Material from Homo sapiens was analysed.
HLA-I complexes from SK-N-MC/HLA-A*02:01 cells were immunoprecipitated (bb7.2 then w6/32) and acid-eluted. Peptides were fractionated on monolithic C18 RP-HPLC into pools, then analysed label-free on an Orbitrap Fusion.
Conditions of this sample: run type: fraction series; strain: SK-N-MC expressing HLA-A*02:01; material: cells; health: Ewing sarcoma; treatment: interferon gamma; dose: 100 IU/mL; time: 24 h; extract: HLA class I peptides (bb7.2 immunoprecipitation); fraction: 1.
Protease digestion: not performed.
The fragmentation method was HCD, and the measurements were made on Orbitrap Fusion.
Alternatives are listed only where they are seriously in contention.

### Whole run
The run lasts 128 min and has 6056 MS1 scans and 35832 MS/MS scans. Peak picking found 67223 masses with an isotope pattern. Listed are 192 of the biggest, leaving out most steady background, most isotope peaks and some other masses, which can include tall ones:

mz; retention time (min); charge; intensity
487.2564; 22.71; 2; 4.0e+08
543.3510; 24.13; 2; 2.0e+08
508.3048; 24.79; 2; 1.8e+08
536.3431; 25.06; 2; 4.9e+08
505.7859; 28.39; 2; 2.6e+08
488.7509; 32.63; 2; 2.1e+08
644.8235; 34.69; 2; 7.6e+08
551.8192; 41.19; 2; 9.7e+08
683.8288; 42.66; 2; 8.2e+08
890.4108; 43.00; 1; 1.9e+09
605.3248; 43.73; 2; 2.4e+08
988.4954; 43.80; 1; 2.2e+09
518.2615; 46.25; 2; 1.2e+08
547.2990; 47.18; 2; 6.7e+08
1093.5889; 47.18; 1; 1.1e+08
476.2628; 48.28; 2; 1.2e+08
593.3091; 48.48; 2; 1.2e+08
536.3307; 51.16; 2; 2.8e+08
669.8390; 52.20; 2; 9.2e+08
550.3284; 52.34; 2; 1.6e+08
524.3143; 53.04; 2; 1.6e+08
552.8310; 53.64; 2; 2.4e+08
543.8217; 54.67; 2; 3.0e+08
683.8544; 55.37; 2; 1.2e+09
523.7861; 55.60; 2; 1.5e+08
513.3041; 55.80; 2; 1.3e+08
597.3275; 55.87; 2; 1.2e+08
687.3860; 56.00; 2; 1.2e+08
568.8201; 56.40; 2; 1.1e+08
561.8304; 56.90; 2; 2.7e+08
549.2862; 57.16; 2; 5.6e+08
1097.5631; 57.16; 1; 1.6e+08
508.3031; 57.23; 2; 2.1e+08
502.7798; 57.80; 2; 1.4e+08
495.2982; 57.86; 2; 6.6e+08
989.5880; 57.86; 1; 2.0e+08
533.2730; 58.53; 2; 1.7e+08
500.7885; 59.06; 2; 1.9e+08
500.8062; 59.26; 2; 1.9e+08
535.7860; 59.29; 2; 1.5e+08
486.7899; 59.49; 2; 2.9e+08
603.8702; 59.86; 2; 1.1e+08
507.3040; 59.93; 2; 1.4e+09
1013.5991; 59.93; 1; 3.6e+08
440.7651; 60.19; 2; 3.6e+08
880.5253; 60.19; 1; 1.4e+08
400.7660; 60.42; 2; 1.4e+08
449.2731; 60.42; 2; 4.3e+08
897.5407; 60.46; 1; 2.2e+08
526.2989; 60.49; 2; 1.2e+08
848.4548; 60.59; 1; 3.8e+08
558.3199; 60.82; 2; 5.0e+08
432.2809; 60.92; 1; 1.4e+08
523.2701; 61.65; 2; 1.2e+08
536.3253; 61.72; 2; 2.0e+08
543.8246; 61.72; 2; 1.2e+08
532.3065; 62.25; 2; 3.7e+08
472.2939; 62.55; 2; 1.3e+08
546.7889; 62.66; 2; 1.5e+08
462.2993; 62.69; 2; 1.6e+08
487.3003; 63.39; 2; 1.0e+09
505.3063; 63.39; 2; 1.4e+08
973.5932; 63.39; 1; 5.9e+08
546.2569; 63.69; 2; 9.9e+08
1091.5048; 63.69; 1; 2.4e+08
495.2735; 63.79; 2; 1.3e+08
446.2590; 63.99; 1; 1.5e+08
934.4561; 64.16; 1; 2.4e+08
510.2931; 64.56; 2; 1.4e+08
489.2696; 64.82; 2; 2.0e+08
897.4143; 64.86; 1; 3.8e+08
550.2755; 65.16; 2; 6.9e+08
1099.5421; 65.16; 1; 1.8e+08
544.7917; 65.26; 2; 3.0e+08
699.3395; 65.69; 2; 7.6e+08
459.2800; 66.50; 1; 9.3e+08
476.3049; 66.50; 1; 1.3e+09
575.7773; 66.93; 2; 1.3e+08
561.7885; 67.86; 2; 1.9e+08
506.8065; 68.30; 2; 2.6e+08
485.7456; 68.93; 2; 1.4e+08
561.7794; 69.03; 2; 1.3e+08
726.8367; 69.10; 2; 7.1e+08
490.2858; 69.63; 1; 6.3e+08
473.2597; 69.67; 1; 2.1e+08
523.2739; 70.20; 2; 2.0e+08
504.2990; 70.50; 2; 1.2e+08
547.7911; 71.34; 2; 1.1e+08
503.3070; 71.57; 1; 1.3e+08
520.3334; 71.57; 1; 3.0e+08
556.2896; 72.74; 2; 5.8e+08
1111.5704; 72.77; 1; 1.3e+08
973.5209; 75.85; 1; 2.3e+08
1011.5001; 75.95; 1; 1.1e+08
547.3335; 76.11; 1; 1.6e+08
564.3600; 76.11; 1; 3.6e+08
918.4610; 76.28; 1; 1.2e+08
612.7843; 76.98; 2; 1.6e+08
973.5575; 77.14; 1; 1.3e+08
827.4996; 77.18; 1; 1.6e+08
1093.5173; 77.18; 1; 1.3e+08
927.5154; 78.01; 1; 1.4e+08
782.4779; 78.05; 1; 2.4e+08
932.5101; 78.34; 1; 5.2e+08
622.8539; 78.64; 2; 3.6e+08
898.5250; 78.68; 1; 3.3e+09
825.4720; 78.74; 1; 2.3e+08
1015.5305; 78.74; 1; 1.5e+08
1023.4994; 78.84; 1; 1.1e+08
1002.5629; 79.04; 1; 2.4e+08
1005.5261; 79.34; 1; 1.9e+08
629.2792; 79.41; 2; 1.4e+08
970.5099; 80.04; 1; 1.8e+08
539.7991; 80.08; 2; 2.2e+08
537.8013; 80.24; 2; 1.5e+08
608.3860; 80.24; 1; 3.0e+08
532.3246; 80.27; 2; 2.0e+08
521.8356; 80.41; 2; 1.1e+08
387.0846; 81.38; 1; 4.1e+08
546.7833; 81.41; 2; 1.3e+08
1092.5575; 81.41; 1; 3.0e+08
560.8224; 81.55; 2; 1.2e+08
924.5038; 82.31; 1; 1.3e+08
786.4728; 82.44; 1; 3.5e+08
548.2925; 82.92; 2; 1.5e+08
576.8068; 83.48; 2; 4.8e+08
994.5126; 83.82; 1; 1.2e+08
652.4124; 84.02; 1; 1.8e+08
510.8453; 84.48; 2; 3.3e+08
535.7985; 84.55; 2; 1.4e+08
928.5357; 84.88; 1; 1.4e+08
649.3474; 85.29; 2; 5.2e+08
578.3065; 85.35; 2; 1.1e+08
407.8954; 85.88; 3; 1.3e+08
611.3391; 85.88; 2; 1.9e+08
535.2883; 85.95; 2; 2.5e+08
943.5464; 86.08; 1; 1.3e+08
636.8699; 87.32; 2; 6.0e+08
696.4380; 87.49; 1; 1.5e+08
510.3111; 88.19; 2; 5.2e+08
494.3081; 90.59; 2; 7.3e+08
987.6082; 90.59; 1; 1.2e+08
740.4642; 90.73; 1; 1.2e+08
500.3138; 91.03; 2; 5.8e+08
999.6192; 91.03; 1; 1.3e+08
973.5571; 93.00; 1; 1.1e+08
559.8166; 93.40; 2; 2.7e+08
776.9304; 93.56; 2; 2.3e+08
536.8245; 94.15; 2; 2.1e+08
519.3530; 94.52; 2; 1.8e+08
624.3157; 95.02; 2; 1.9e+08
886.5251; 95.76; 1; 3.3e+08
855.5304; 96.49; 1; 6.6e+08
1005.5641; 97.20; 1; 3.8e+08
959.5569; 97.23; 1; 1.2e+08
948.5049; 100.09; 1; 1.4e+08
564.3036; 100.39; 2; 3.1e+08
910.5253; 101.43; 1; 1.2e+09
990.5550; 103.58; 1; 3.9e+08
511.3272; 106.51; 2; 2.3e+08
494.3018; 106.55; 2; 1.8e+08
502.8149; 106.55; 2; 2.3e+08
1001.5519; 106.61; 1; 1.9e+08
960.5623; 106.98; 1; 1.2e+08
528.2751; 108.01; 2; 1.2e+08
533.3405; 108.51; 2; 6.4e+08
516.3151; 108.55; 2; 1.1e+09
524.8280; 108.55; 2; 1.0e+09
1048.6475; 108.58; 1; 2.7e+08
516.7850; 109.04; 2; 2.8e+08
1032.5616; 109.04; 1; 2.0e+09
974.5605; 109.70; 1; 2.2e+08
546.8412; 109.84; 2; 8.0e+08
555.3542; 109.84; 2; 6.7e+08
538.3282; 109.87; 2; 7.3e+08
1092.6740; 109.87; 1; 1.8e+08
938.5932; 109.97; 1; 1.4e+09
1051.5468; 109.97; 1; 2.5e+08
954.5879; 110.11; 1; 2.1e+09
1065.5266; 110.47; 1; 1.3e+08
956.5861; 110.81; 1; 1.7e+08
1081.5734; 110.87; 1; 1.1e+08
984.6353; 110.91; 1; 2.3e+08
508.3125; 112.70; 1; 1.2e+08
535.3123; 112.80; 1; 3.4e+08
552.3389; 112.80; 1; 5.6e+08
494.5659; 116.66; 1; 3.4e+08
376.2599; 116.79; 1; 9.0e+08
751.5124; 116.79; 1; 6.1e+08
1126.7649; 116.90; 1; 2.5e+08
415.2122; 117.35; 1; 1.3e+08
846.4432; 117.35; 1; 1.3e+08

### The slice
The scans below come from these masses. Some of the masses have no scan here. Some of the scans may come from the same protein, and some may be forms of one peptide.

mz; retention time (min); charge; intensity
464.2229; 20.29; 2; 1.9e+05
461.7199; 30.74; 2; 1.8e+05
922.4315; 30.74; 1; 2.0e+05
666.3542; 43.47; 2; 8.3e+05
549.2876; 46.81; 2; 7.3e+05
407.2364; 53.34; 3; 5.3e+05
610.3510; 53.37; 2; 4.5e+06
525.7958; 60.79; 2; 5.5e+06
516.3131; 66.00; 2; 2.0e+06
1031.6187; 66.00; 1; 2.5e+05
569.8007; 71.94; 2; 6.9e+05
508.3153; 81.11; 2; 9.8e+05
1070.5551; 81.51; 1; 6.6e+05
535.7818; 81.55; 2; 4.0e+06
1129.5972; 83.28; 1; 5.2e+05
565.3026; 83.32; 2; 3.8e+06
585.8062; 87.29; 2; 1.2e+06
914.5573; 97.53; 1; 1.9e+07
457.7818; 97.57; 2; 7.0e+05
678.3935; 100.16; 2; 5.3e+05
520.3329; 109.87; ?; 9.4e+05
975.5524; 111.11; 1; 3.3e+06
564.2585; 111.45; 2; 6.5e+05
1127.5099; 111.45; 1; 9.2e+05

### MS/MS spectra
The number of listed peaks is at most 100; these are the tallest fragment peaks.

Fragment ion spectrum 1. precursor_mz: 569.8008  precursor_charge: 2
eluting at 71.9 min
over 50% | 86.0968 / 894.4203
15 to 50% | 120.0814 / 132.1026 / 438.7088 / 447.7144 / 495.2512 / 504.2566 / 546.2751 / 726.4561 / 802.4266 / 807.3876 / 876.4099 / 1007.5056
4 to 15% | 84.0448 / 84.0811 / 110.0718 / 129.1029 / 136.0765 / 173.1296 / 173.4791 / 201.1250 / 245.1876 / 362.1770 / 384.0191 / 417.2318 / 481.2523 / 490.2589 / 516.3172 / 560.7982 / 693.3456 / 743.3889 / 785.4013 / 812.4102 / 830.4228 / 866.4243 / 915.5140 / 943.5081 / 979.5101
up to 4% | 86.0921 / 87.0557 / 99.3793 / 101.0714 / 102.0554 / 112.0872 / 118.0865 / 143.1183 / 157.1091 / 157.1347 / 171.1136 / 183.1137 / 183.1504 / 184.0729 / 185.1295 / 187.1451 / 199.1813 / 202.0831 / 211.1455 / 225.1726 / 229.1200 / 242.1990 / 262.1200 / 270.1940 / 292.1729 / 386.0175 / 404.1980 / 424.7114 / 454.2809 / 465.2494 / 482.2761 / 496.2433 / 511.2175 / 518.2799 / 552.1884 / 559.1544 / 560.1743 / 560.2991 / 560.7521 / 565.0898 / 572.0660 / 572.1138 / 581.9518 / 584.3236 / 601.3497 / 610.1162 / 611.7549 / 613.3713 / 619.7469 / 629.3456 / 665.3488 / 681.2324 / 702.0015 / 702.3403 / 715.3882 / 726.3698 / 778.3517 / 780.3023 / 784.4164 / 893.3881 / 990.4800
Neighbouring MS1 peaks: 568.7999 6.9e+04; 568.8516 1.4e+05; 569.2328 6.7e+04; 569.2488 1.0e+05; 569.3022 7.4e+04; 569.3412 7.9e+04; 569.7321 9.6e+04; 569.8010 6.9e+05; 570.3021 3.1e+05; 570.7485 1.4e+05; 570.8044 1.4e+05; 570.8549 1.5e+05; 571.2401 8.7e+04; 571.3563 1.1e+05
Annotation:
m/z 132.1026: y1
m/z 245.1876: y2
m/z 270.1940: b2
m/z 417.2318: b3
m/z 546.2751: b4
m/z 693.3456: b5
m/z 807.3876: b6
m/z 404.1980: b6^2
m/z 894.4203: b7
m/z 447.7144: b7^2
m/z 1007.5056: b8
m/z 504.2566: b8^2
m/z 482.2761: b4-64
m/z 629.3456: b5-64
m/z 743.3889: b6-64
m/z 830.4228: b7-64
m/z 876.4099: b7-18
m/z 438.7088: b7-18^2
m/z 943.5081: b8-64
m/z 990.4800: b8-17
m/z 495.2512: b8-18^2
m/z 242.1990: a2
m/z 518.2799: a4
m/z 665.3488: a5
m/z 866.4243: a7
m/z 979.5101: a8
m/z 560.7982: prec-18^2
m/z 173.1296: internal SL-28
m/z 183.1137: internal SL-18
m/z 184.0729: internal NS-18
m/z 201.1250: internal SL
m/z 202.0831: internal NS
m/z 262.1200: internal FN
m/z 84.0448: E-18 immonium
m/z 86.0968: L/I immonium
m/z 87.0557: N immonium
m/z 102.0554: E immonium
m/z 112.0872: R-17 immonium
m/z 120.0814: F immonium
Proposed peptides:
1. RLM(+15.99)EFNSLI - confident, 99%

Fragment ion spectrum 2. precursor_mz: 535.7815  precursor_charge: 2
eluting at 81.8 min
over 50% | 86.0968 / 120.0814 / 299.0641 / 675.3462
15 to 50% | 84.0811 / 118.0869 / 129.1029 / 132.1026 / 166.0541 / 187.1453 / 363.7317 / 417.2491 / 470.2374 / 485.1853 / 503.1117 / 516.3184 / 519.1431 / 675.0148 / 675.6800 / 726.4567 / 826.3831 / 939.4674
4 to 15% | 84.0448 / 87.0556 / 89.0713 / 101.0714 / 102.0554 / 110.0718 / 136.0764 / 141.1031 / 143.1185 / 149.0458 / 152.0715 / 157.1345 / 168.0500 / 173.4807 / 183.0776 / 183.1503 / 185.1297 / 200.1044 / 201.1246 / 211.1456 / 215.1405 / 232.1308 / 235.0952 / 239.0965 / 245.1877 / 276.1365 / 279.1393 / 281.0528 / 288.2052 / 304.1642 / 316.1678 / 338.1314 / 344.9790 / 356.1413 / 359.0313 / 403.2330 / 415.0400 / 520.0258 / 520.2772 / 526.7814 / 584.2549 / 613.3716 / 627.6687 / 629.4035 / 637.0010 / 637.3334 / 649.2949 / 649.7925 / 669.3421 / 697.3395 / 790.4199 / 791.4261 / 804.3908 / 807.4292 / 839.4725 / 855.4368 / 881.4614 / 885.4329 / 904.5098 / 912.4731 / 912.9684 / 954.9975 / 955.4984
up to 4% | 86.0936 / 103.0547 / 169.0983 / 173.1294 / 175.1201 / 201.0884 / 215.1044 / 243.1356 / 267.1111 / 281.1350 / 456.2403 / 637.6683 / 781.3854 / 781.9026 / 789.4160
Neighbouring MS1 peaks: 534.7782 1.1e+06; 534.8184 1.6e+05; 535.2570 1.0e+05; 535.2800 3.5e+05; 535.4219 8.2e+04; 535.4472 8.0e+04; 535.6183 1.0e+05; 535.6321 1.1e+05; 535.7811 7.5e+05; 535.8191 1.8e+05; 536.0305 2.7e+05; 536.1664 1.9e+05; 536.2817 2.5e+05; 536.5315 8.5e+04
Annotation:
m/z 132.1026: y1
m/z 245.1877: y2
m/z 356.1413: b3
m/z 485.1853: b4
m/z 584.2549: b5
m/z 697.3395: b6
m/z 826.3831: b7
m/z 939.4674: b8
m/z 470.2374: b8^2
m/z 338.1314: b3-18
m/z 669.3421: a6
m/z 526.7814: prec-18^2
m/z 84.0448: E-18 immonium
m/z 86.0968: L/I immonium
m/z 102.0554: E immonium
m/z 110.0718: H immonium
Proposed peptides:
1. SMHEVIELL - confident, 98%

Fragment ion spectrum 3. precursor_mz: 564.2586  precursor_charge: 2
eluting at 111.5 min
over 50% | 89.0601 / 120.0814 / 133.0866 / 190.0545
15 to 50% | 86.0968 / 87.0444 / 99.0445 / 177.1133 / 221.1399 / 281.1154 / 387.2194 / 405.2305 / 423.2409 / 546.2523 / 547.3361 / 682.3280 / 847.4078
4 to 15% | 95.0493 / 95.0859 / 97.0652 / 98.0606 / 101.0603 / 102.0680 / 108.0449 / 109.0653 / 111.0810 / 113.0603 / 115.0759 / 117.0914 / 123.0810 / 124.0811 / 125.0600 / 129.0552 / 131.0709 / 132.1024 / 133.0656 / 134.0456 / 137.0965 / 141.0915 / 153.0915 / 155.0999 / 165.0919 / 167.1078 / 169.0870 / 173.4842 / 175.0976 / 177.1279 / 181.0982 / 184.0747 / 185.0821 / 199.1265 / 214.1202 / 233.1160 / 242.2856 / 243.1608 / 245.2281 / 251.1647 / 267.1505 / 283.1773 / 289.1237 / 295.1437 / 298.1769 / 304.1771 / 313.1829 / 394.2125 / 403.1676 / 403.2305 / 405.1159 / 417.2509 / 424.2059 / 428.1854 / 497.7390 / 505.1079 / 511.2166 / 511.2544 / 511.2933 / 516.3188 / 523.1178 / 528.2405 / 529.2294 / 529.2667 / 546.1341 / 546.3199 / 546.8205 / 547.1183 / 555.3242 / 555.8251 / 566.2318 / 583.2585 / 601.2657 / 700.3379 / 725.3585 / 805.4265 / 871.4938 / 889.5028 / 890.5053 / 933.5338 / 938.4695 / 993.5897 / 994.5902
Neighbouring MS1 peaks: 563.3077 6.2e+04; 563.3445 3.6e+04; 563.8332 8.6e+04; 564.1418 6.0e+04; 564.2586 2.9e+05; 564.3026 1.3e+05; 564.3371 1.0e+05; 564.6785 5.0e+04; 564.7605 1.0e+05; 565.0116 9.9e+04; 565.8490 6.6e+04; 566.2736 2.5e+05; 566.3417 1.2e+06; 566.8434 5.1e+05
Annotation:
m/z 134.0456: y1
m/z 281.1154: y2
m/z 428.1854: y3
m/z 725.3585: y6
m/z 938.4695: y8
m/z 190.0545: b1
m/z 289.1237: b2
m/z 403.1676: b3
m/z 601.2657: b5
m/z 700.3379: b6
m/z 847.4078: b7
m/z 583.2585: b5-18
m/z 682.3280: b6-18
m/z 298.1769: internal PTV
m/z 394.2125: internal VFF
m/z 120.0814: F immonium
Proposed peptides:
1. (+42.01)-M(+15.99)VNPTVFFD - confident, 99%

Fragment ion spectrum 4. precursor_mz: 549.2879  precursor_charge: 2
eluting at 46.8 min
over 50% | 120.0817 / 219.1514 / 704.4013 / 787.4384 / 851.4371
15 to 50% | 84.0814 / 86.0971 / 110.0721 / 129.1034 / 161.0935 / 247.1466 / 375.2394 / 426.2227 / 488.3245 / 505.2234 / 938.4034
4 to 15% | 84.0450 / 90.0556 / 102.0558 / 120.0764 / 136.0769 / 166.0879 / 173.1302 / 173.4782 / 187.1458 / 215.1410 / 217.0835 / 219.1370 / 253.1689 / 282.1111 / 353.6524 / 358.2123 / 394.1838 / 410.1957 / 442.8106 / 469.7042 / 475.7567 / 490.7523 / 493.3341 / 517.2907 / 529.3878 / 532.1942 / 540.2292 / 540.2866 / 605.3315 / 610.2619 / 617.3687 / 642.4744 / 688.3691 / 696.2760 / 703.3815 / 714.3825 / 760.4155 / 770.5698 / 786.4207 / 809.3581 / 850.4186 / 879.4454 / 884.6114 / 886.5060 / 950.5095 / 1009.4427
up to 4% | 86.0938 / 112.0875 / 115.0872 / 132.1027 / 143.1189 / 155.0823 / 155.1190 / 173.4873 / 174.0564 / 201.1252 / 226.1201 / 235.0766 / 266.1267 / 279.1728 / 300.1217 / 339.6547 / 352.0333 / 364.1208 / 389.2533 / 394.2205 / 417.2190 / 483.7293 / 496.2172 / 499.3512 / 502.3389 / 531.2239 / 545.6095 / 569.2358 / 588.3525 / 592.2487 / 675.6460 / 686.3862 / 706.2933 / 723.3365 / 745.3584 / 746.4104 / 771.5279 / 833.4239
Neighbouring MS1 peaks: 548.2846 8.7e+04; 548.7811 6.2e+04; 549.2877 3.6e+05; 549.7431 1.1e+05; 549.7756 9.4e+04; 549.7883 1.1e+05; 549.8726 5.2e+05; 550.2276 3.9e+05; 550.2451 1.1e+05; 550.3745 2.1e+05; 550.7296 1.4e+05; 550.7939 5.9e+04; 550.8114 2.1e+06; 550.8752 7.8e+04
Annotation:
m/z 219.1370: y2
m/z 375.2394: y3
m/z 488.3245: y4
m/z 617.3687: y5
m/z 704.4013: y6
m/z 851.4371: y7
m/z 426.2227: y7^2
m/z 950.5095: y8
m/z 475.7567: y8^2
m/z 247.1466: b2
m/z 394.1838: b3
m/z 610.2619: b5
m/z 879.4454: b7
m/z 490.7523: b8^2
m/z 201.1252: y2-18
m/z 358.2123: y3-17
m/z 686.3862: y6-18
m/z 787.4384: y7-64
m/z 833.4239: y7-18
m/z 394.2205: y7-64^2
m/z 417.2190: y7-18^2
m/z 886.5060: y8-64
m/z 592.2487: b5-18
m/z 219.1514: a2
m/z 517.2907: prec-64^2
m/z 540.2866: prec-18^2
m/z 217.0835: internal SE
m/z 235.0766: internal M(+15.99)S
m/z 364.1208: internal M(+15.99)SE
m/z 84.0450: E-18 immonium
m/z 86.0971: L/I immonium
m/z 102.0558: E immonium
m/z 112.0875: R-17 immonium
m/z 120.0817: F immonium
Proposed peptides:
1. FVM(+15.99)SEIRTV - confident, 99%

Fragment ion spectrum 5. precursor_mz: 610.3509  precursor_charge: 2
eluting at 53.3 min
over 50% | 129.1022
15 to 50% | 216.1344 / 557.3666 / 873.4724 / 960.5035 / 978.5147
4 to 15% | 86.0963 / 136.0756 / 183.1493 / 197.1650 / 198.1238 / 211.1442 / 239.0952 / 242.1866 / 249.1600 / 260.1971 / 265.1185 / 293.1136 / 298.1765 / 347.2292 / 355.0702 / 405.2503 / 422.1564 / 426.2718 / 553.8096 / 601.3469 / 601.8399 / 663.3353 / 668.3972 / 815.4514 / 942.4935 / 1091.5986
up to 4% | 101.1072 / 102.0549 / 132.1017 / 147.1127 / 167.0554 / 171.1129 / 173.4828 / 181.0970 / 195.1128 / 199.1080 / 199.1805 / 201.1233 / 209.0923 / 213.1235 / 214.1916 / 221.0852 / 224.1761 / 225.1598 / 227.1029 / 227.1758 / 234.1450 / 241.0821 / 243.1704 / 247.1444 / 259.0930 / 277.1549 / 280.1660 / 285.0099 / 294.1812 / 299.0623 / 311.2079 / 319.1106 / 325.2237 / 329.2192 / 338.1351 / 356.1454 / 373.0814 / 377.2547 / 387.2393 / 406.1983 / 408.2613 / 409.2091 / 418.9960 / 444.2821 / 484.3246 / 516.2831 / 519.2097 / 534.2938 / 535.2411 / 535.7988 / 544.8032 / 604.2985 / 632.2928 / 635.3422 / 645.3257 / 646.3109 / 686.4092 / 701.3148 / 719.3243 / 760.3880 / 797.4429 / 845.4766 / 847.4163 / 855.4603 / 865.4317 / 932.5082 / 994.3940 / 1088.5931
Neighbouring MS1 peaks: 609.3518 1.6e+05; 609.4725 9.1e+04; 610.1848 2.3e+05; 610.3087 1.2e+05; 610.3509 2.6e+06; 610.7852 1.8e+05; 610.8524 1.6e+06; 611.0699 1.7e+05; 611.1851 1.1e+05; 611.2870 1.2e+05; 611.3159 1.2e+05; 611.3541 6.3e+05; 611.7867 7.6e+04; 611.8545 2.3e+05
Annotation:
m/z 132.1017: y1
m/z 260.1971: y2
m/z 347.2292: y3
m/z 557.3666: y5
m/z 686.4092: y6
m/z 815.4514: y7
m/z 978.5147: y8
m/z 1091.5986: y9
m/z 242.1866: b2
m/z 405.2503: b3
m/z 534.2938: b4
m/z 663.3353: b5
m/z 760.3880: b6
m/z 873.4724: b7
m/z 960.5035: b8
m/z 1088.5931: b9
m/z 544.8032: b9^2
m/z 243.1704: y2-17
m/z 329.2192: y3-18
m/z 668.3972: y6-18
m/z 797.4429: y7-18
m/z 224.1761: b2-18
m/z 225.1598: b2-17
m/z 387.2393: b3-18
m/z 516.2831: b4-18
m/z 645.3257: b5-18
m/z 646.3109: b5-17
m/z 855.4603: b7-18
m/z 942.4935: b8-18
m/z 535.7988: b9-18^2
m/z 101.1072: a1
m/z 214.1916: a2
m/z 377.2547: a3
m/z 635.3422: a5
m/z 845.4766: a7
m/z 932.5082: a8
m/z 601.3469: prec-18^2
m/z 601.8399: prec-17^2
m/z 183.1493: internal PL-28
m/z 198.1238: internal SK-18
m/z 199.1080: internal EP-28
m/z 201.1233: internal LS
m/z 209.0923: internal EP-18
m/z 211.1442: internal PL
m/z 216.1344: internal SK
m/z 227.1029: internal EP
m/z 241.0821: internal EE-18
m/z 249.1600: internal LY-28
m/z 259.0930: internal EE
m/z 265.1185: internal YE-28
m/z 277.1549: internal LY
m/z 280.1660: internal PLS-18
m/z 293.1136: internal YE
m/z 298.1765: internal PLS
m/z 338.1351: internal EEP-18
m/z 356.1454: internal EEP
m/z 406.1983: internal LYE
m/z 422.1564: internal YEE
m/z 426.2718: internal PLSK
m/z 519.2097: internal YEEP
m/z 535.2411: internal LYEE
m/z 86.0963: L/I immonium
m/z 102.0549: E immonium
m/z 136.0756: Y immonium
Proposed peptides:
1. KLYEEPLSKL - confident, 99%

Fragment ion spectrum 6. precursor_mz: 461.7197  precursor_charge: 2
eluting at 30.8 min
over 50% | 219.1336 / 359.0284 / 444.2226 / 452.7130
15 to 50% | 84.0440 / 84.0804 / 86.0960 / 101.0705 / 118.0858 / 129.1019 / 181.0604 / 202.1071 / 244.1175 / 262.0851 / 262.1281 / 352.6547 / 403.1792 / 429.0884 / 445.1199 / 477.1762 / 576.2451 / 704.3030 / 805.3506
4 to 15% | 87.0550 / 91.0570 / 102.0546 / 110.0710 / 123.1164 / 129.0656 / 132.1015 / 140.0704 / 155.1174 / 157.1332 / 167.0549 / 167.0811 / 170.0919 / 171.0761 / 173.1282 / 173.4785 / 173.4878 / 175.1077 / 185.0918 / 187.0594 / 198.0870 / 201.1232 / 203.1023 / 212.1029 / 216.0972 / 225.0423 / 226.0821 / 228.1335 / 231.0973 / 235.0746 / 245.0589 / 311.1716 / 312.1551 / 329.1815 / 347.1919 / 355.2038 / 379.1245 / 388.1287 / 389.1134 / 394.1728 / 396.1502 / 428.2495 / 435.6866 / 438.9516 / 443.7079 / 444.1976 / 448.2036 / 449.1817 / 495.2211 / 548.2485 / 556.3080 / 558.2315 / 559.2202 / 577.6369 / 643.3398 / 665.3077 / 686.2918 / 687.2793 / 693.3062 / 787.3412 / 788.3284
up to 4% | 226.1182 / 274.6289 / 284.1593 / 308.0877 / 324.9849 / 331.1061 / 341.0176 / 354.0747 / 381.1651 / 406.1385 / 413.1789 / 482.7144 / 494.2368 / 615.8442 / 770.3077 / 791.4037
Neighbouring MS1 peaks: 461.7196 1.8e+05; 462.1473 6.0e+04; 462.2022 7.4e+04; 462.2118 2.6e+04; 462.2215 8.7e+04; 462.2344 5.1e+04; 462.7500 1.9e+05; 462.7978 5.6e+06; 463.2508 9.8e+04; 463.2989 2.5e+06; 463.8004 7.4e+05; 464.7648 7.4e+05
Annotation:
m/z 118.0858: y1
m/z 219.1336: y2
m/z 347.1919: y3
m/z 262.0851: b2
m/z 406.1385: b4
m/z 477.1762: b5
m/z 576.2451: b6
m/z 704.3030: b7
m/z 805.3506: b8
m/z 201.1232: y2-18
m/z 329.1815: y3-18
m/z 428.2495: y4-18
m/z 556.3080: y6-18
m/z 643.3398: y7-18
m/z 198.0870: b2-64
m/z 245.0589: b2-17
m/z 331.1061: b3-18
m/z 388.1287: b4-18
m/z 389.1134: b4-17
m/z 413.1789: b5-64
m/z 558.2315: b6-18
m/z 559.2202: b6-17
m/z 686.2918: b7-18
m/z 687.2793: b7-17
m/z 787.3412: b8-18
m/z 788.3284: b8-17
m/z 87.0550: a1
m/z 449.1817: a5
m/z 548.2485: a6
m/z 452.7130: prec-18^2
m/z 216.0972: internal SGA
m/z 228.1335: internal GAV
m/z 84.0440: Q-17 immonium
m/z 101.0705: Q immonium
Proposed peptides:
1. NM(+15.99)SGAVQTV - confident, 99%

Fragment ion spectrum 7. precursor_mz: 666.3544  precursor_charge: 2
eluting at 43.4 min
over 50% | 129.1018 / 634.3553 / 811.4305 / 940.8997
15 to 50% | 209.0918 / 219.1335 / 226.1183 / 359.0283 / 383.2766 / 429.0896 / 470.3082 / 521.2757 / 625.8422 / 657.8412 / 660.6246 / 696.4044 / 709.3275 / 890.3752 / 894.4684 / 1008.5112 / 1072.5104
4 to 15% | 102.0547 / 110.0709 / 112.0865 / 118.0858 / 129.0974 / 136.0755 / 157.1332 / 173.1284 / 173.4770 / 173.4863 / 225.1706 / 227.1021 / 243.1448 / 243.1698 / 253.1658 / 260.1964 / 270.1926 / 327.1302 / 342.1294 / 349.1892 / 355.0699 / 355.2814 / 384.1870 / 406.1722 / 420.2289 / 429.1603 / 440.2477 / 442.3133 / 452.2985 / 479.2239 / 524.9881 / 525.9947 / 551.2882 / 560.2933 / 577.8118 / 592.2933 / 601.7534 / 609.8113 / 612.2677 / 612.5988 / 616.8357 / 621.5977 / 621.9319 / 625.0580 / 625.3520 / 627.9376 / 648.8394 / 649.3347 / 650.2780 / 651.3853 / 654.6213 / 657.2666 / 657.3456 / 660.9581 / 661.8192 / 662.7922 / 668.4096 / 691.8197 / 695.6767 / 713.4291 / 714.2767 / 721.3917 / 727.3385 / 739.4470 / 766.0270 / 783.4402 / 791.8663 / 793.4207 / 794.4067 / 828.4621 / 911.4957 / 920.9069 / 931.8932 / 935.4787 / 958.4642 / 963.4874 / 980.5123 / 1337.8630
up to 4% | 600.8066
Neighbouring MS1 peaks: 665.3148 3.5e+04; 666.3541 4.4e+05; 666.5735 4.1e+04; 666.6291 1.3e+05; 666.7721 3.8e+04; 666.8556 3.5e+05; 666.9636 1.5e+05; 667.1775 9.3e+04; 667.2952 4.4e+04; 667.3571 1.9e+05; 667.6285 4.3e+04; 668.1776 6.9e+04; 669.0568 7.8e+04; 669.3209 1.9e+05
Annotation:
m/z 260.1964: y2
m/z 521.2757: y4
m/z 270.1926: b2
m/z 383.2766: b3
m/z 470.3082: b4
m/z 696.4044: b6
m/z 811.4305: b7
m/z 958.4642: b8
m/z 1072.5104: b9
m/z 600.8066: b10^2
m/z 243.1698: y2-17
m/z 253.1658: b2-17
m/z 452.2985: b4-18
m/z 793.4207: b7-18
m/z 794.4067: b7-17
m/z 894.4684: b8-64
m/z 1008.5112: b9-64
m/z 592.2933: b10-17^2
m/z 355.2814: a3
m/z 442.3133: a4
m/z 668.4096: a6
m/z 783.4402: a7
m/z 634.3553: prec-64^2
m/z 657.3456: prec-18^2
m/z 657.8412: prec-17^2
m/z 342.1294: internal PED
m/z 429.1603: internal SPED
m/z 102.0547: E immonium
m/z 112.0865: R-17 immonium
Proposed peptides:
1. RLLSPEDM(+15.99)NKL - confident, 99%

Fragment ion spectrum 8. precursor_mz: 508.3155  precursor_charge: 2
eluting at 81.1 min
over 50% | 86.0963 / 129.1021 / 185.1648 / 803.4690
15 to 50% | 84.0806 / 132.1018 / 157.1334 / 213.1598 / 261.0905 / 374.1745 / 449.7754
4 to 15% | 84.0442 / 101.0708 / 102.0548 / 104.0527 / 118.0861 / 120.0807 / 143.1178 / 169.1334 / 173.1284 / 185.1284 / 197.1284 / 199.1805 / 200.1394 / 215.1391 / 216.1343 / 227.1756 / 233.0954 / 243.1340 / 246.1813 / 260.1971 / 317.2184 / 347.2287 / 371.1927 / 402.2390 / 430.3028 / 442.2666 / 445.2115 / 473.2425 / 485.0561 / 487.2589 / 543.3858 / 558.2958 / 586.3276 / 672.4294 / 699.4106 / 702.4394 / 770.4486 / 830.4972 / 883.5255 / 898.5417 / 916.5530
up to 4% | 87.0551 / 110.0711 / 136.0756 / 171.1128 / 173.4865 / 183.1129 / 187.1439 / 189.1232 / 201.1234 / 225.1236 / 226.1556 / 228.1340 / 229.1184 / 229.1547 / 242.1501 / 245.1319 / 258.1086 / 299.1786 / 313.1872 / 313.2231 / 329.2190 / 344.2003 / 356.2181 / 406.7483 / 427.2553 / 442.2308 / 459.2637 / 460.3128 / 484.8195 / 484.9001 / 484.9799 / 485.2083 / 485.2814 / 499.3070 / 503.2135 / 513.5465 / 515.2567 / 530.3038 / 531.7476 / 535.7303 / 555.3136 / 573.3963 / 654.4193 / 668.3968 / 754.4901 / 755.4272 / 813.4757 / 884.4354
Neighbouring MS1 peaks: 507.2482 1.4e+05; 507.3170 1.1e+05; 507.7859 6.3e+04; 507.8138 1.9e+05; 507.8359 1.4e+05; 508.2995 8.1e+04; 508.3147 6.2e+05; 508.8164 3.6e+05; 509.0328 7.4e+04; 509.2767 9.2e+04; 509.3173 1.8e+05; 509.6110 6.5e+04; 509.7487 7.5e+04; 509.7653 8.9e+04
Annotation:
m/z 118.0861: y1
m/z 246.1813: y2
m/z 317.2184: y3
m/z 430.3028: y4
m/z 543.3858: y5
m/z 672.4294: y6
m/z 803.4690: y7
m/z 402.2390: y7^2
m/z 916.5530: y8
m/z 213.1598: b2
m/z 344.2003: b3
m/z 473.2425: b4
m/z 586.3276: b5
m/z 699.4106: b6
m/z 770.4486: b7
m/z 898.5417: b8
m/z 449.7754: b8^2
m/z 229.1547: y2-17
m/z 654.4193: y6-18
m/z 185.1648: a2
m/z 499.3070: prec-18^2
m/z 157.1334: internal IA-28
m/z 185.1284: internal IA
m/z 199.1805: internal II-28
m/z 200.1394: internal AK
m/z 215.1391: internal EI-28
m/z 225.1236: internal EI-18
m/z 227.1756: internal II
m/z 233.0954: internal ME-28
m/z 243.1340: internal EI
m/z 245.1319: internal LM
m/z 261.0905: internal ME
m/z 313.2231: internal IAK
m/z 356.2181: internal EII
m/z 374.1745: internal LME
m/z 427.2553: internal EIIA
m/z 487.2589: internal LMEI
m/z 84.0442: E-18 immonium
m/z 84.0806: K-17 immonium
m/z 86.0963: L/I immonium
m/z 102.0548: E immonium
m/z 104.0527: M immonium
Proposed peptides:
1. VLMEIIAKV - confident, 99%

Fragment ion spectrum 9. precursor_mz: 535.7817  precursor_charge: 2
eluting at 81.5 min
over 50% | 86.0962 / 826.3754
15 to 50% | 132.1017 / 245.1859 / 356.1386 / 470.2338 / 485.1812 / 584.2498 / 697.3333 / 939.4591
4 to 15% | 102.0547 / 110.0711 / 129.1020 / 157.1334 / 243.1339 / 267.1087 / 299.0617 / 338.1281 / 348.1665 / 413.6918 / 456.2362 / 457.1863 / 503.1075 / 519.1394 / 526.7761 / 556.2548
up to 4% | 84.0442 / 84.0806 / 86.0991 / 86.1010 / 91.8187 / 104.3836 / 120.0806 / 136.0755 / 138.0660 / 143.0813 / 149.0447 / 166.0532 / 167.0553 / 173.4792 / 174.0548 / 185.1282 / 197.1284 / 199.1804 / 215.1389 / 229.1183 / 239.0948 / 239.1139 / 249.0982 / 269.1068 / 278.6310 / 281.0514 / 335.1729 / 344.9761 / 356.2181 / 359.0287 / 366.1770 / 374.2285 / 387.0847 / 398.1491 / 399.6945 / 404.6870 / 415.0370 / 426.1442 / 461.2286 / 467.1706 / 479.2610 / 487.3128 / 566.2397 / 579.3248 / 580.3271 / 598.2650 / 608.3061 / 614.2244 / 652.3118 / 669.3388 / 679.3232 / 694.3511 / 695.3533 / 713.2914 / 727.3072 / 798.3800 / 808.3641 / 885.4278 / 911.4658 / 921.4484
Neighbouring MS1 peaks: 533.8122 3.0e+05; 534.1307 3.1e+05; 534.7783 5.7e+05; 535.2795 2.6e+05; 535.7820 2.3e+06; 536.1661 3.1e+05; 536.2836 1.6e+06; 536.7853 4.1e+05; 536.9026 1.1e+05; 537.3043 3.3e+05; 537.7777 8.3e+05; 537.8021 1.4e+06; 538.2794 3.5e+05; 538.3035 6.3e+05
The same precursor as scan 2 and at about the same time. The peaks in common include that scan's b4, b5, b6, b7, b8, b8^2, y1 and y2.
Annotation:
m/z 132.1017: y1
m/z 245.1859: y2
m/z 374.2285: y3
m/z 487.3128: y4
m/z 356.1386: b3
m/z 485.1812: b4
m/z 584.2498: b5
m/z 697.3333: b6
m/z 826.3754: b7
m/z 413.6918: b7^2
m/z 939.4591: b8
m/z 470.2338: b8^2
m/z 356.2181: y3-18
m/z 338.1281: b3-18
m/z 467.1706: b4-18
m/z 566.2397: b5-18
m/z 679.3232: b6-18
m/z 808.3641: b7-18
m/z 404.6870: b7-18^2
m/z 921.4484: b8-18
m/z 461.2286: b8-18^2
m/z 457.1863: a4
m/z 556.2548: a5
m/z 669.3388: a6
m/z 798.3800: a7
m/z 911.4658: a8
m/z 526.7761: prec-18^2
m/z 215.1389: internal IE-28
m/z 229.1183: internal EV
m/z 239.1139: internal HE-28
m/z 243.1339: internal IE
m/z 249.0982: internal HE-18
m/z 267.1087: internal HE
m/z 269.1068: internal MH
m/z 348.1665: internal HEV-18
m/z 366.1770: internal HEV
m/z 398.1491: internal MHE
m/z 479.2610: internal HEVI
m/z 84.0442: E-18 immonium
m/z 86.0962: L/I immonium
m/z 102.0547: E immonium
m/z 110.0711: H immonium
Proposed peptides:
1. SMHEVIELL - confident, 99%

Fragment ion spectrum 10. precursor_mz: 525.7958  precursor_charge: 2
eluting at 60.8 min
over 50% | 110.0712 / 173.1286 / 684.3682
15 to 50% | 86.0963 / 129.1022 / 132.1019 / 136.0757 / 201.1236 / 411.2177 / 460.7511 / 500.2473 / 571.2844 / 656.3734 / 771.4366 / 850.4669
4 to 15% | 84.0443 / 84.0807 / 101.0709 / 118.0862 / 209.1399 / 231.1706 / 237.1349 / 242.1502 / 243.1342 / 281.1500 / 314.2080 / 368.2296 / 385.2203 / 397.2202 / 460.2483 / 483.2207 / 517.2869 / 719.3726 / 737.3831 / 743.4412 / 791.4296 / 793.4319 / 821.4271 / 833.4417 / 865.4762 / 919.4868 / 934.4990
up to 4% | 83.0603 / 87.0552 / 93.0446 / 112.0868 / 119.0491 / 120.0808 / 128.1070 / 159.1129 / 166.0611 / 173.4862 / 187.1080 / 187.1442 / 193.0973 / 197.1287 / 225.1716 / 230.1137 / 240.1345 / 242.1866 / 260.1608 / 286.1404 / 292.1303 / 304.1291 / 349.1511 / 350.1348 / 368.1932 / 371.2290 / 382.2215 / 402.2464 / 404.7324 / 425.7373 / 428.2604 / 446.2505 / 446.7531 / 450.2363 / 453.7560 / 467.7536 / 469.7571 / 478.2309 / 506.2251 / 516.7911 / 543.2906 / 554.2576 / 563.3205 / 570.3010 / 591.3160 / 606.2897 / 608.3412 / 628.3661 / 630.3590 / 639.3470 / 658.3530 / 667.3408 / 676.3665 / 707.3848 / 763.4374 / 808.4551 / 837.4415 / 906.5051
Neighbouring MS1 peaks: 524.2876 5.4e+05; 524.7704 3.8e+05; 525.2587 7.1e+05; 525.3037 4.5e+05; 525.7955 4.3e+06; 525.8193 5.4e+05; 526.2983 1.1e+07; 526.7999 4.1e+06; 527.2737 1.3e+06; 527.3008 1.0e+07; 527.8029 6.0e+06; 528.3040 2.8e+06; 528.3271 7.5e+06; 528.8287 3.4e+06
Annotation:
m/z 132.1019: y1
m/z 260.1608: y2
m/z 737.3831: y6
m/z 850.4669: y7
m/z 425.7373: y7^2
m/z 201.1236: b2
m/z 314.2080: b3
m/z 628.3661: b6
m/z 791.4296: b7
m/z 919.4868: b8
m/z 460.2483: b8^2
m/z 242.1502: y2-18
m/z 243.1342: y2-17
m/z 719.3726: y6-18
m/z 833.4417: y7-17
m/z 173.1286: a2
m/z 763.4374: a7
m/z 516.7911: prec-18^2
m/z 517.2869: prec-17^2
m/z 349.1511: internal GYQ
m/z 350.1348: internal EGY
m/z 371.2290: internal LKE
m/z 478.2309: internal KEGY
m/z 84.0443: E-18 immonium
m/z 84.0807: K-17 immonium
m/z 86.0963: L/I immonium
m/z 101.0709: Q immonium
m/z 136.0757: Y immonium
Proposed peptides:
1. SLLKEGYQL - fairly confident, 90%
Probable second peptide in the scan: RLDDAIHVL, 2+, precursor 526.30. Ions: y2 231.1706, y3 368.2296, b3 385.2203, b4 500.2473, b5 571.2844, b6 684.3682, b7 821.4271

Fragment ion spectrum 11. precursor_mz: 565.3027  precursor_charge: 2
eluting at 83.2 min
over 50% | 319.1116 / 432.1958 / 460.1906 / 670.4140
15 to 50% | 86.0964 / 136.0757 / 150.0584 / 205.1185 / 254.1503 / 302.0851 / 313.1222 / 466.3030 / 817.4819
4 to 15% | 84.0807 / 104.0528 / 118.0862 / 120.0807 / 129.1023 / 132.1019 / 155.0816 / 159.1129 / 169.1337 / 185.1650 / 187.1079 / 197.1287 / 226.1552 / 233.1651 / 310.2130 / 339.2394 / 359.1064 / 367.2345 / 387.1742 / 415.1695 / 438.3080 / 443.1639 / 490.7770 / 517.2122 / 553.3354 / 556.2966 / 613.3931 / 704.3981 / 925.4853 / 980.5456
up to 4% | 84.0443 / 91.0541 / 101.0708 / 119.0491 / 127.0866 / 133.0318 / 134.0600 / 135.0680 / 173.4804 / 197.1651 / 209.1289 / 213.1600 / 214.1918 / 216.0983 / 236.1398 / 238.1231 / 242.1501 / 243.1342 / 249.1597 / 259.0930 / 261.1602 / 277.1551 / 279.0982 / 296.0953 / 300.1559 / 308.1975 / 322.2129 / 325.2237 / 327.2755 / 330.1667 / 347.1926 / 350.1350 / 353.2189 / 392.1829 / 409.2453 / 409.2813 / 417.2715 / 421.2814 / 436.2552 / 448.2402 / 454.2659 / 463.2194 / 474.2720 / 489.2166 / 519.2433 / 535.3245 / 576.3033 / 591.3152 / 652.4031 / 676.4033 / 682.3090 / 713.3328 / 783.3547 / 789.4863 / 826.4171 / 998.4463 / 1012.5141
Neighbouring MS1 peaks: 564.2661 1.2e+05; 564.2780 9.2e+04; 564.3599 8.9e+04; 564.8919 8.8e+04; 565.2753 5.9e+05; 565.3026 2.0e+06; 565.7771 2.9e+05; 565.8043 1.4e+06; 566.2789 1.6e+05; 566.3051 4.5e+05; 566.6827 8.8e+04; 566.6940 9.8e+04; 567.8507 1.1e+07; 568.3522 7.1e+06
Annotation:
m/z 150.0584: y1
m/z 313.1222: y2
m/z 591.3152: b5
m/z 704.3981: b6
m/z 817.4819: b7
m/z 409.2453: b7^2
m/z 980.5456: b8
m/z 490.7770: b8^2
m/z 214.1918: a2
m/z 676.4033: a6
m/z 789.4863: a7
m/z 556.2966: prec-18^2
m/z 300.1559: internal DAL
m/z 350.1350: internal YDA
m/z 392.1829: internal IYD
m/z 463.2194: internal IYDA
m/z 84.0807: K-17 immonium
m/z 86.0964: L/I immonium
m/z 104.0528: M immonium
m/z 136.0757: Y immonium
Proposed peptides:
1. KIYDALIYM - fairly confident, 95%
Probable second peptide in the scan: FLEEYTSQL, 2+, precursor 565.27. Ions: y1 132.1019, b2 261.1602, y3 347.1926, y4 448.2402, b4 519.2433, b5 682.3090, b6 783.3547, b8 998.4463

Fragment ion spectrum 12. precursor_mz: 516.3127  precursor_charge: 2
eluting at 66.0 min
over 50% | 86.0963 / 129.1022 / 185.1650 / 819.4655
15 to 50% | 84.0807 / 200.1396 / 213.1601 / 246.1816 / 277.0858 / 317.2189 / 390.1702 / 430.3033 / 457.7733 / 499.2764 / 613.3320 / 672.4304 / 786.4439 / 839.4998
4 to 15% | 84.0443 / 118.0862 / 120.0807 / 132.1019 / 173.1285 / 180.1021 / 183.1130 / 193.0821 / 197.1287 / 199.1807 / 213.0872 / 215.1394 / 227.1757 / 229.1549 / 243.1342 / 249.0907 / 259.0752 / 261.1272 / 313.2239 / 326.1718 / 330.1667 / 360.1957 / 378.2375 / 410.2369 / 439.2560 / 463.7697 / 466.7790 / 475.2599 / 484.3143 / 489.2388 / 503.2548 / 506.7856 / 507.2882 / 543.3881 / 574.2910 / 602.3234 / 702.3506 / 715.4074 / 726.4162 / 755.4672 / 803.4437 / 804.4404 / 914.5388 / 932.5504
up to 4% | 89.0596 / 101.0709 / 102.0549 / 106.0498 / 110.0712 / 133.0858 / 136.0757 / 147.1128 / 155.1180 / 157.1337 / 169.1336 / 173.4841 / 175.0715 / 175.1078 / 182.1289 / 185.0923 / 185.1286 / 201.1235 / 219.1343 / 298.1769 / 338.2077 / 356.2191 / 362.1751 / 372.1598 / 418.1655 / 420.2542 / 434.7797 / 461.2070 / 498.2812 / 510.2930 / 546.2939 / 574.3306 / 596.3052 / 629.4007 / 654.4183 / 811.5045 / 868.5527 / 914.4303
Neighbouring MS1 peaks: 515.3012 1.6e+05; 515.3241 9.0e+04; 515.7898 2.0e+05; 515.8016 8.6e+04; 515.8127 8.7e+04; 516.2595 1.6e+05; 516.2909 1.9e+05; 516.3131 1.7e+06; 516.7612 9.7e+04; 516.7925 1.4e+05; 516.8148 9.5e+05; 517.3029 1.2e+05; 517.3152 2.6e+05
Relative to scan 8, the neutral mass is about 15.99 Da heavier. Shared peaks include scan 8's b2, y1, y2, y3, y4, y5 and y6. Shifted by that mass: scan 8's b3 to 360.1957, b4 to 489.2388, b5 to 602.3234, b6 to 715.4074, b7 to 786.4439.
Annotation:
m/z 118.0862: y1
m/z 246.1816: y2
m/z 317.2189: y3
m/z 430.3033: y4
m/z 543.3881: y5
m/z 672.4304: y6
m/z 819.4655: y7
m/z 410.2369: y7^2
m/z 932.5504: y8
m/z 466.7790: y8^2
m/z 213.1601: b2
m/z 360.1957: b3
m/z 489.2388: b4
m/z 602.3234: b5
m/z 715.4074: b6
m/z 786.4439: b7
m/z 914.5388: b8
m/z 457.7733: b8^2
m/z 229.1549: y2-17
m/z 654.4183: y6-18
m/z 755.4672: y7-64
m/z 378.2375: y7-64^2
m/z 868.5527: y8-64
m/z 434.7797: y8-64^2
m/z 185.1650: a2
m/z 574.3306: a5
m/z 484.3143: prec-64^2
m/z 157.1337: internal IA-28
m/z 185.1286: internal IA
m/z 199.1807: internal II-28
m/z 200.1396: internal AK
m/z 215.1394: internal EI-28
m/z 227.1757: internal II
m/z 243.1342: internal EI
m/z 249.0907: internal M(+15.99)E-28
m/z 259.0752: internal M(+15.99)E-18
m/z 261.1272: internal LM(+15.99)
m/z 277.0858: internal M(+15.99)E
m/z 313.2239: internal IAK
m/z 338.2077: internal EII-18
m/z 356.2191: internal EII
m/z 372.1598: internal LM(+15.99)E-18
m/z 390.1702: internal LM(+15.99)E
m/z 503.2548: internal LM(+15.99)EI
m/z 84.0443: E-18 immonium
m/z 84.0807: K-17 immonium
m/z 86.0963: L/I immonium
m/z 102.0549: E immonium
Proposed peptides:
1. VLM(+15.99)EIIAKV - confident, 99%

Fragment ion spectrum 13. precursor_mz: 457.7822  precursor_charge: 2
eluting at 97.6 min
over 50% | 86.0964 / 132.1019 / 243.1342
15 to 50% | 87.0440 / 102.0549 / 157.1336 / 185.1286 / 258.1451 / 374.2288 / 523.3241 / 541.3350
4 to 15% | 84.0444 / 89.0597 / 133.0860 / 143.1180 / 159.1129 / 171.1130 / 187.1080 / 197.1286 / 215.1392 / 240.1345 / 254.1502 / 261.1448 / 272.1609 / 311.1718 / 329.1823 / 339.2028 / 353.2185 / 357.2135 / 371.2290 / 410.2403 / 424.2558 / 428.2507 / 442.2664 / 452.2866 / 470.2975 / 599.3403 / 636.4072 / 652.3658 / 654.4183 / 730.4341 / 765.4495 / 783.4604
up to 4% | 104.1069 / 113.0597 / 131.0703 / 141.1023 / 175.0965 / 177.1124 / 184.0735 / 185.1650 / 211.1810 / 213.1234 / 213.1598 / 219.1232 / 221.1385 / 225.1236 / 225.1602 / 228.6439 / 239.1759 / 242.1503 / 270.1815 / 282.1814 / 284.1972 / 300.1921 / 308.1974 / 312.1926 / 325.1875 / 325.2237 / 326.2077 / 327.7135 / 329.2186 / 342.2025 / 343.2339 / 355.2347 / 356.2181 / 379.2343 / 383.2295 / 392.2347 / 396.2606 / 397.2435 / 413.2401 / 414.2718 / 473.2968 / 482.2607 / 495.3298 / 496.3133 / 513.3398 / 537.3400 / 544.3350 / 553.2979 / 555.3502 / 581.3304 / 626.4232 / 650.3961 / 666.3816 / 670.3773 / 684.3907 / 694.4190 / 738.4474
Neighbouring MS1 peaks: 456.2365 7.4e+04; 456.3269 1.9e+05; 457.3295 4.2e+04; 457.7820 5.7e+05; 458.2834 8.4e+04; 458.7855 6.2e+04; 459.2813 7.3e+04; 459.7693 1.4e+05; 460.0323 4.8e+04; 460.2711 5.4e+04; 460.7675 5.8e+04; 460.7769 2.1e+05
Annotation:
m/z 132.1019: y1
m/z 261.1448: y2
m/z 374.2288: y3
m/z 473.2968: y4
m/z 544.3350: y5
m/z 730.4341: y7
m/z 185.1286: b2
m/z 272.1609: b3
m/z 371.2290: b4
m/z 442.2664: b5
m/z 541.3350: b6
m/z 654.4183: b7
m/z 783.4604: b8
m/z 243.1342: y2-18
m/z 356.2181: y3-18
m/z 254.1502: b3-18
m/z 353.2185: b4-18
m/z 424.2558: b5-18
m/z 523.3241: b6-18
m/z 636.4072: b7-18
m/z 765.4495: b8-18
m/z 157.1336: a2
m/z 343.2339: a4
m/z 414.2718: a5
m/z 513.3398: a6
m/z 626.4232: a7
m/z 143.1180: internal VA-28
m/z 159.1129: internal SV-28
m/z 171.1130: internal VA
m/z 185.1650: internal VI-28
m/z 187.1080: internal SV
m/z 213.1598: internal VI
m/z 240.1345: internal SVA-18
m/z 258.1451: internal SVA
m/z 270.1815: internal VAV
m/z 282.1814: internal LSV-18
m/z 284.1972: internal AVI
m/z 300.1921: internal LSV
m/z 342.2025: internal VIE
m/z 357.2135: internal SVAV
m/z 413.2401: internal AVIE
m/z 84.0444: E-18 immonium
m/z 86.0964: L/I immonium
m/z 102.0549: E immonium
Proposed peptides:
1. ALSVAVIEL - confident, 99%

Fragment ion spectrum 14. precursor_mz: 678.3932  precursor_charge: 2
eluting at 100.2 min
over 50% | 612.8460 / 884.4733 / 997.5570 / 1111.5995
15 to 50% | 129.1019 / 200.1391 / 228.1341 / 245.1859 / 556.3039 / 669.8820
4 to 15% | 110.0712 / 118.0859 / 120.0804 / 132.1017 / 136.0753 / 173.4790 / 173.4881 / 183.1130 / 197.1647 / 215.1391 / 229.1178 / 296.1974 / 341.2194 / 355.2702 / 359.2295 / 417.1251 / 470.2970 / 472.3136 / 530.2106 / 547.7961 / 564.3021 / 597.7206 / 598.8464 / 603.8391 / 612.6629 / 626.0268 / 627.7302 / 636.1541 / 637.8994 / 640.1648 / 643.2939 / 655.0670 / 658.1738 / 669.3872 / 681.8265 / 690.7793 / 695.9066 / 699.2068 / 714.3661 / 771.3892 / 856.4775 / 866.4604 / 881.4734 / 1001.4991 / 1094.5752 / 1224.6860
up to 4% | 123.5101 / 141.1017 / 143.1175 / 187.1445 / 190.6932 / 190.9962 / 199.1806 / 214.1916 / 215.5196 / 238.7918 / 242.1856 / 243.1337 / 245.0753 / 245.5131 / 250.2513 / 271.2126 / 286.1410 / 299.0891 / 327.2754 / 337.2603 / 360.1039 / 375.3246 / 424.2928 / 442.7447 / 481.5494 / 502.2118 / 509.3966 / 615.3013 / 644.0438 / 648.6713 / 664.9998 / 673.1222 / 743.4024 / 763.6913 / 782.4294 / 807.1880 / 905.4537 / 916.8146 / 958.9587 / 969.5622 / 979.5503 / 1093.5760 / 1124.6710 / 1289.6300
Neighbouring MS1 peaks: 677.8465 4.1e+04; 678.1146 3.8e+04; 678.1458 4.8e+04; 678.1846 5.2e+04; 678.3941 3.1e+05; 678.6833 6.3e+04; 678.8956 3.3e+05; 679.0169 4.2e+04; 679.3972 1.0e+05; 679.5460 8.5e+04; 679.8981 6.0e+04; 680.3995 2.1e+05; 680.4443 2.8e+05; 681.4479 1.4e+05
Annotation:
m/z 132.1017: y1
m/z 245.1859: y2
m/z 359.2295: y3
m/z 472.3136: y4
m/z 242.1856: b2
m/z 355.2702: b3
m/z 470.2970: b4
m/z 714.3661: b6
m/z 771.3892: b7
m/z 884.4733: b8
m/z 442.7447: b8^2
m/z 997.5570: b9
m/z 1111.5995: b10
m/z 556.3039: b10^2
m/z 1224.6860: b11
m/z 612.8460: b11^2
m/z 341.2194: y3-18
m/z 337.2603: b3-18
m/z 866.4604: b8-18
m/z 979.5503: b9-18
m/z 1094.5752: b10-17
m/z 547.7961: b10-17^2
m/z 603.8391: b11-18^2
m/z 214.1916: a2
m/z 327.2754: a3
m/z 856.4775: a8
m/z 969.5622: a9
m/z 669.3872: prec-18^2
m/z 669.8820: prec-17^2
m/z 200.1391: internal LN-28
m/z 228.1341: internal LN
m/z 229.1178: internal ID
m/z 245.0753: internal DE
m/z 286.1410: internal DGL
m/z 360.1039: internal DED
m/z 417.1251: internal DEDG
Proposed peptides:
1. KIIDEDGLLNLI - confident, 99%

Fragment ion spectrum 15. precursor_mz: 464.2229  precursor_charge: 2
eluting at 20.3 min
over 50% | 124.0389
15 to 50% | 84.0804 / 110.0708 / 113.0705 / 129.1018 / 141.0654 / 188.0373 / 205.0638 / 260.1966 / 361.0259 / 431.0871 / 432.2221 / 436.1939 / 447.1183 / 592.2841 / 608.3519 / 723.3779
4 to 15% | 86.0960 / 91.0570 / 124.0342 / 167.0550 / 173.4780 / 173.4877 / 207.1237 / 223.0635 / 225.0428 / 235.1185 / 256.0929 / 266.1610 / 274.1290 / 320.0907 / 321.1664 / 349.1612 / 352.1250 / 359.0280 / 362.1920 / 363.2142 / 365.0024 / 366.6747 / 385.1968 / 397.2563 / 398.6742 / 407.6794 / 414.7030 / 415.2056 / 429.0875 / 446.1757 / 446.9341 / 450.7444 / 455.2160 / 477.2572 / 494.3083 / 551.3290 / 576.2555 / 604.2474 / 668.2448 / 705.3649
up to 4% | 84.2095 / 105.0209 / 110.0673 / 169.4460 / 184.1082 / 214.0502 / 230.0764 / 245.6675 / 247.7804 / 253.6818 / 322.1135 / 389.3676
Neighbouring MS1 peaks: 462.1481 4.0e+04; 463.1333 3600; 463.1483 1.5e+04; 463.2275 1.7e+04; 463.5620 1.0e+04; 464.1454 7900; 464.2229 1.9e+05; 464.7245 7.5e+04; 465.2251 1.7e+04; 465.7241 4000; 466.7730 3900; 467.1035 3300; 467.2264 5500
Annotation:
m/z 260.1966: y2
m/z 397.2563: y3
m/z 494.3083: y4
m/z 551.3290: y5
m/z 608.3519: y6
m/z 723.3779: y7
m/z 362.1920: y7^2
m/z 205.0638: b2
m/z 320.0907: b3
m/z 668.2448: b7
m/z 398.6742: b8^2
m/z 705.3649: y7-18
m/z 141.0654: b2-64
m/z 256.0929: b3-64
m/z 604.2474: b7-64
m/z 432.2221: prec-64^2
m/z 455.2160: prec-18^2
m/z 230.0764: internal DGG
m/z 349.1612: internal GGPH
m/z 363.2142: internal PHK
m/z 84.0804: K-17 immonium
m/z 86.0960: L/I immonium
m/z 110.0708: H immonium
Proposed peptides:
1. GM(+15.99)DGGPHKL - confident, 99%

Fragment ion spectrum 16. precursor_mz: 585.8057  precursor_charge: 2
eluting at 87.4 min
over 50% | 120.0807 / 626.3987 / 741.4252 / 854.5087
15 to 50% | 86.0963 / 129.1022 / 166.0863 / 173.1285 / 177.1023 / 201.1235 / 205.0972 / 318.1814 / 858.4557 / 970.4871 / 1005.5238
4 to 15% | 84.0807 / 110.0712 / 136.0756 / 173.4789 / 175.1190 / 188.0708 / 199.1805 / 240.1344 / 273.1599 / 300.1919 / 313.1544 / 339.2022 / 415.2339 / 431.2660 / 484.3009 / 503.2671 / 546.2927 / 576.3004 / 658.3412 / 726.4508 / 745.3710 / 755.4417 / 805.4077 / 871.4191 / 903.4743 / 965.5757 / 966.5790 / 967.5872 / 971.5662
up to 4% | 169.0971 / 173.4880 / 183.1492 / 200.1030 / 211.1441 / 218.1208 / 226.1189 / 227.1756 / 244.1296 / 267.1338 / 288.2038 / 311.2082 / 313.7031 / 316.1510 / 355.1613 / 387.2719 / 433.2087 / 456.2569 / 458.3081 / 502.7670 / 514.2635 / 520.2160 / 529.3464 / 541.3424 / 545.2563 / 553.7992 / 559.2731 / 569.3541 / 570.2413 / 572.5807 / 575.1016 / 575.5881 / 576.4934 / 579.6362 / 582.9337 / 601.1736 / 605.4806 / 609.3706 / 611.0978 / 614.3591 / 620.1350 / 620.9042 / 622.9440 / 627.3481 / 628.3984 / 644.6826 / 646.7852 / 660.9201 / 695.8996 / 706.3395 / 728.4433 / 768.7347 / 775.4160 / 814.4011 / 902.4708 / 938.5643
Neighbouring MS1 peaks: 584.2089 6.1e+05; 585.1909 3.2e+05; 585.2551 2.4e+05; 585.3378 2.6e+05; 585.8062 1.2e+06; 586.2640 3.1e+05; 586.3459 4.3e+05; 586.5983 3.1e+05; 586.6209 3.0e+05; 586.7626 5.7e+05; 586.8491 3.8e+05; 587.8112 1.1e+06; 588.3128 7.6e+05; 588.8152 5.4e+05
Annotation:
m/z 166.0863: y1
m/z 313.1544: y2
m/z 871.4191: y7
m/z 970.4871: y8
m/z 201.1235: b2
m/z 300.1919: b3
m/z 745.3710: b7
m/z 858.4557: b8
m/z 1005.5238: b9
m/z 503.2671: b9^2
m/z 173.1285: a2
m/z 316.1510: internal SDL
m/z 84.0807: K-17 immonium
m/z 86.0963: L/I immonium
m/z 120.0807: F immonium
Proposed peptides:
1. SLVDKSDLFF - leaning, 70%

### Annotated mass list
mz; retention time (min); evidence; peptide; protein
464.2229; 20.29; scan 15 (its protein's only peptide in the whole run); GM(+15.99)DGGPHKL; ZFYVE28 (rests on one peptide)
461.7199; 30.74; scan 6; NM(+15.99)SGAVQTV; TM9SF1
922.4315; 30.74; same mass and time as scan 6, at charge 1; NM(+15.99)SGAVQTV; TM9SF1
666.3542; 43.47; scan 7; RLLSPEDM(+15.99)NKL; ZNF618
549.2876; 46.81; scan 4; FVM(+15.99)SEIRTV; ZNF618
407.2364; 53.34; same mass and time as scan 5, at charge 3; KLYEEPLSKL; ATR
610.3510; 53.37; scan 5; KLYEEPLSKL; ATR
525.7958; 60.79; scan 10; SLLKEGYQL; SETX
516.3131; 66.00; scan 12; VLM(+15.99)EIIAKV; ATR
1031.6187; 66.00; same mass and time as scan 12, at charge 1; VLM(+15.99)EIIAKV; ATR
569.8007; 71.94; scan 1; RLM(+15.99)EFNSLI; ATR
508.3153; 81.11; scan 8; VLMEIIAKV; ATR
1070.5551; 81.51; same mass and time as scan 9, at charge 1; SMHEVIELL; ZNF618
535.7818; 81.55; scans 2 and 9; SMHEVIELL; ZNF618
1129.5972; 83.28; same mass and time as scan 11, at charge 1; KIYDALIYM; ATR
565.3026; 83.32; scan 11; KIYDALIYM; ATR
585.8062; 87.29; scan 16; SLVDKSDLFF (uncertain); RFC1, if the peptide is right
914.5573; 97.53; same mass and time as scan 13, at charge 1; ALSVAVIEL; TUT4
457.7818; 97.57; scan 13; ALSVAVIEL; TUT4
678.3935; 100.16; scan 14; KIIDEDGLLNLI; RFC1
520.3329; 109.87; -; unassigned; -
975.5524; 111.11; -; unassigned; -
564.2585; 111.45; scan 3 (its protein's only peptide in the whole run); (+42.01)-M(+15.99)VNPTVFFD; PPIA (rests on one peptide)
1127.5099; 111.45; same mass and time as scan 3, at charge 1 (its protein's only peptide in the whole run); (+42.01)-M(+15.99)VNPTVFFD; PPIA (rests on one peptide)

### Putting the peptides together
- Scans 1, 5, 8, 11 and 12: 4 peptides of Serine/threonine-protein kinase ATR (ATR, Q13535). These scans cover residues 289-298, 568-576, 2159-2167 and 2337-2345 of its 2644 residues.
- Scans 2, 4, 7 and 9: 3 peptides of Zinc finger protein 618 (ZNF618, Q5T7W0). These scans cover residues 606-614, 657-665 and 936-946 of its 954 residues.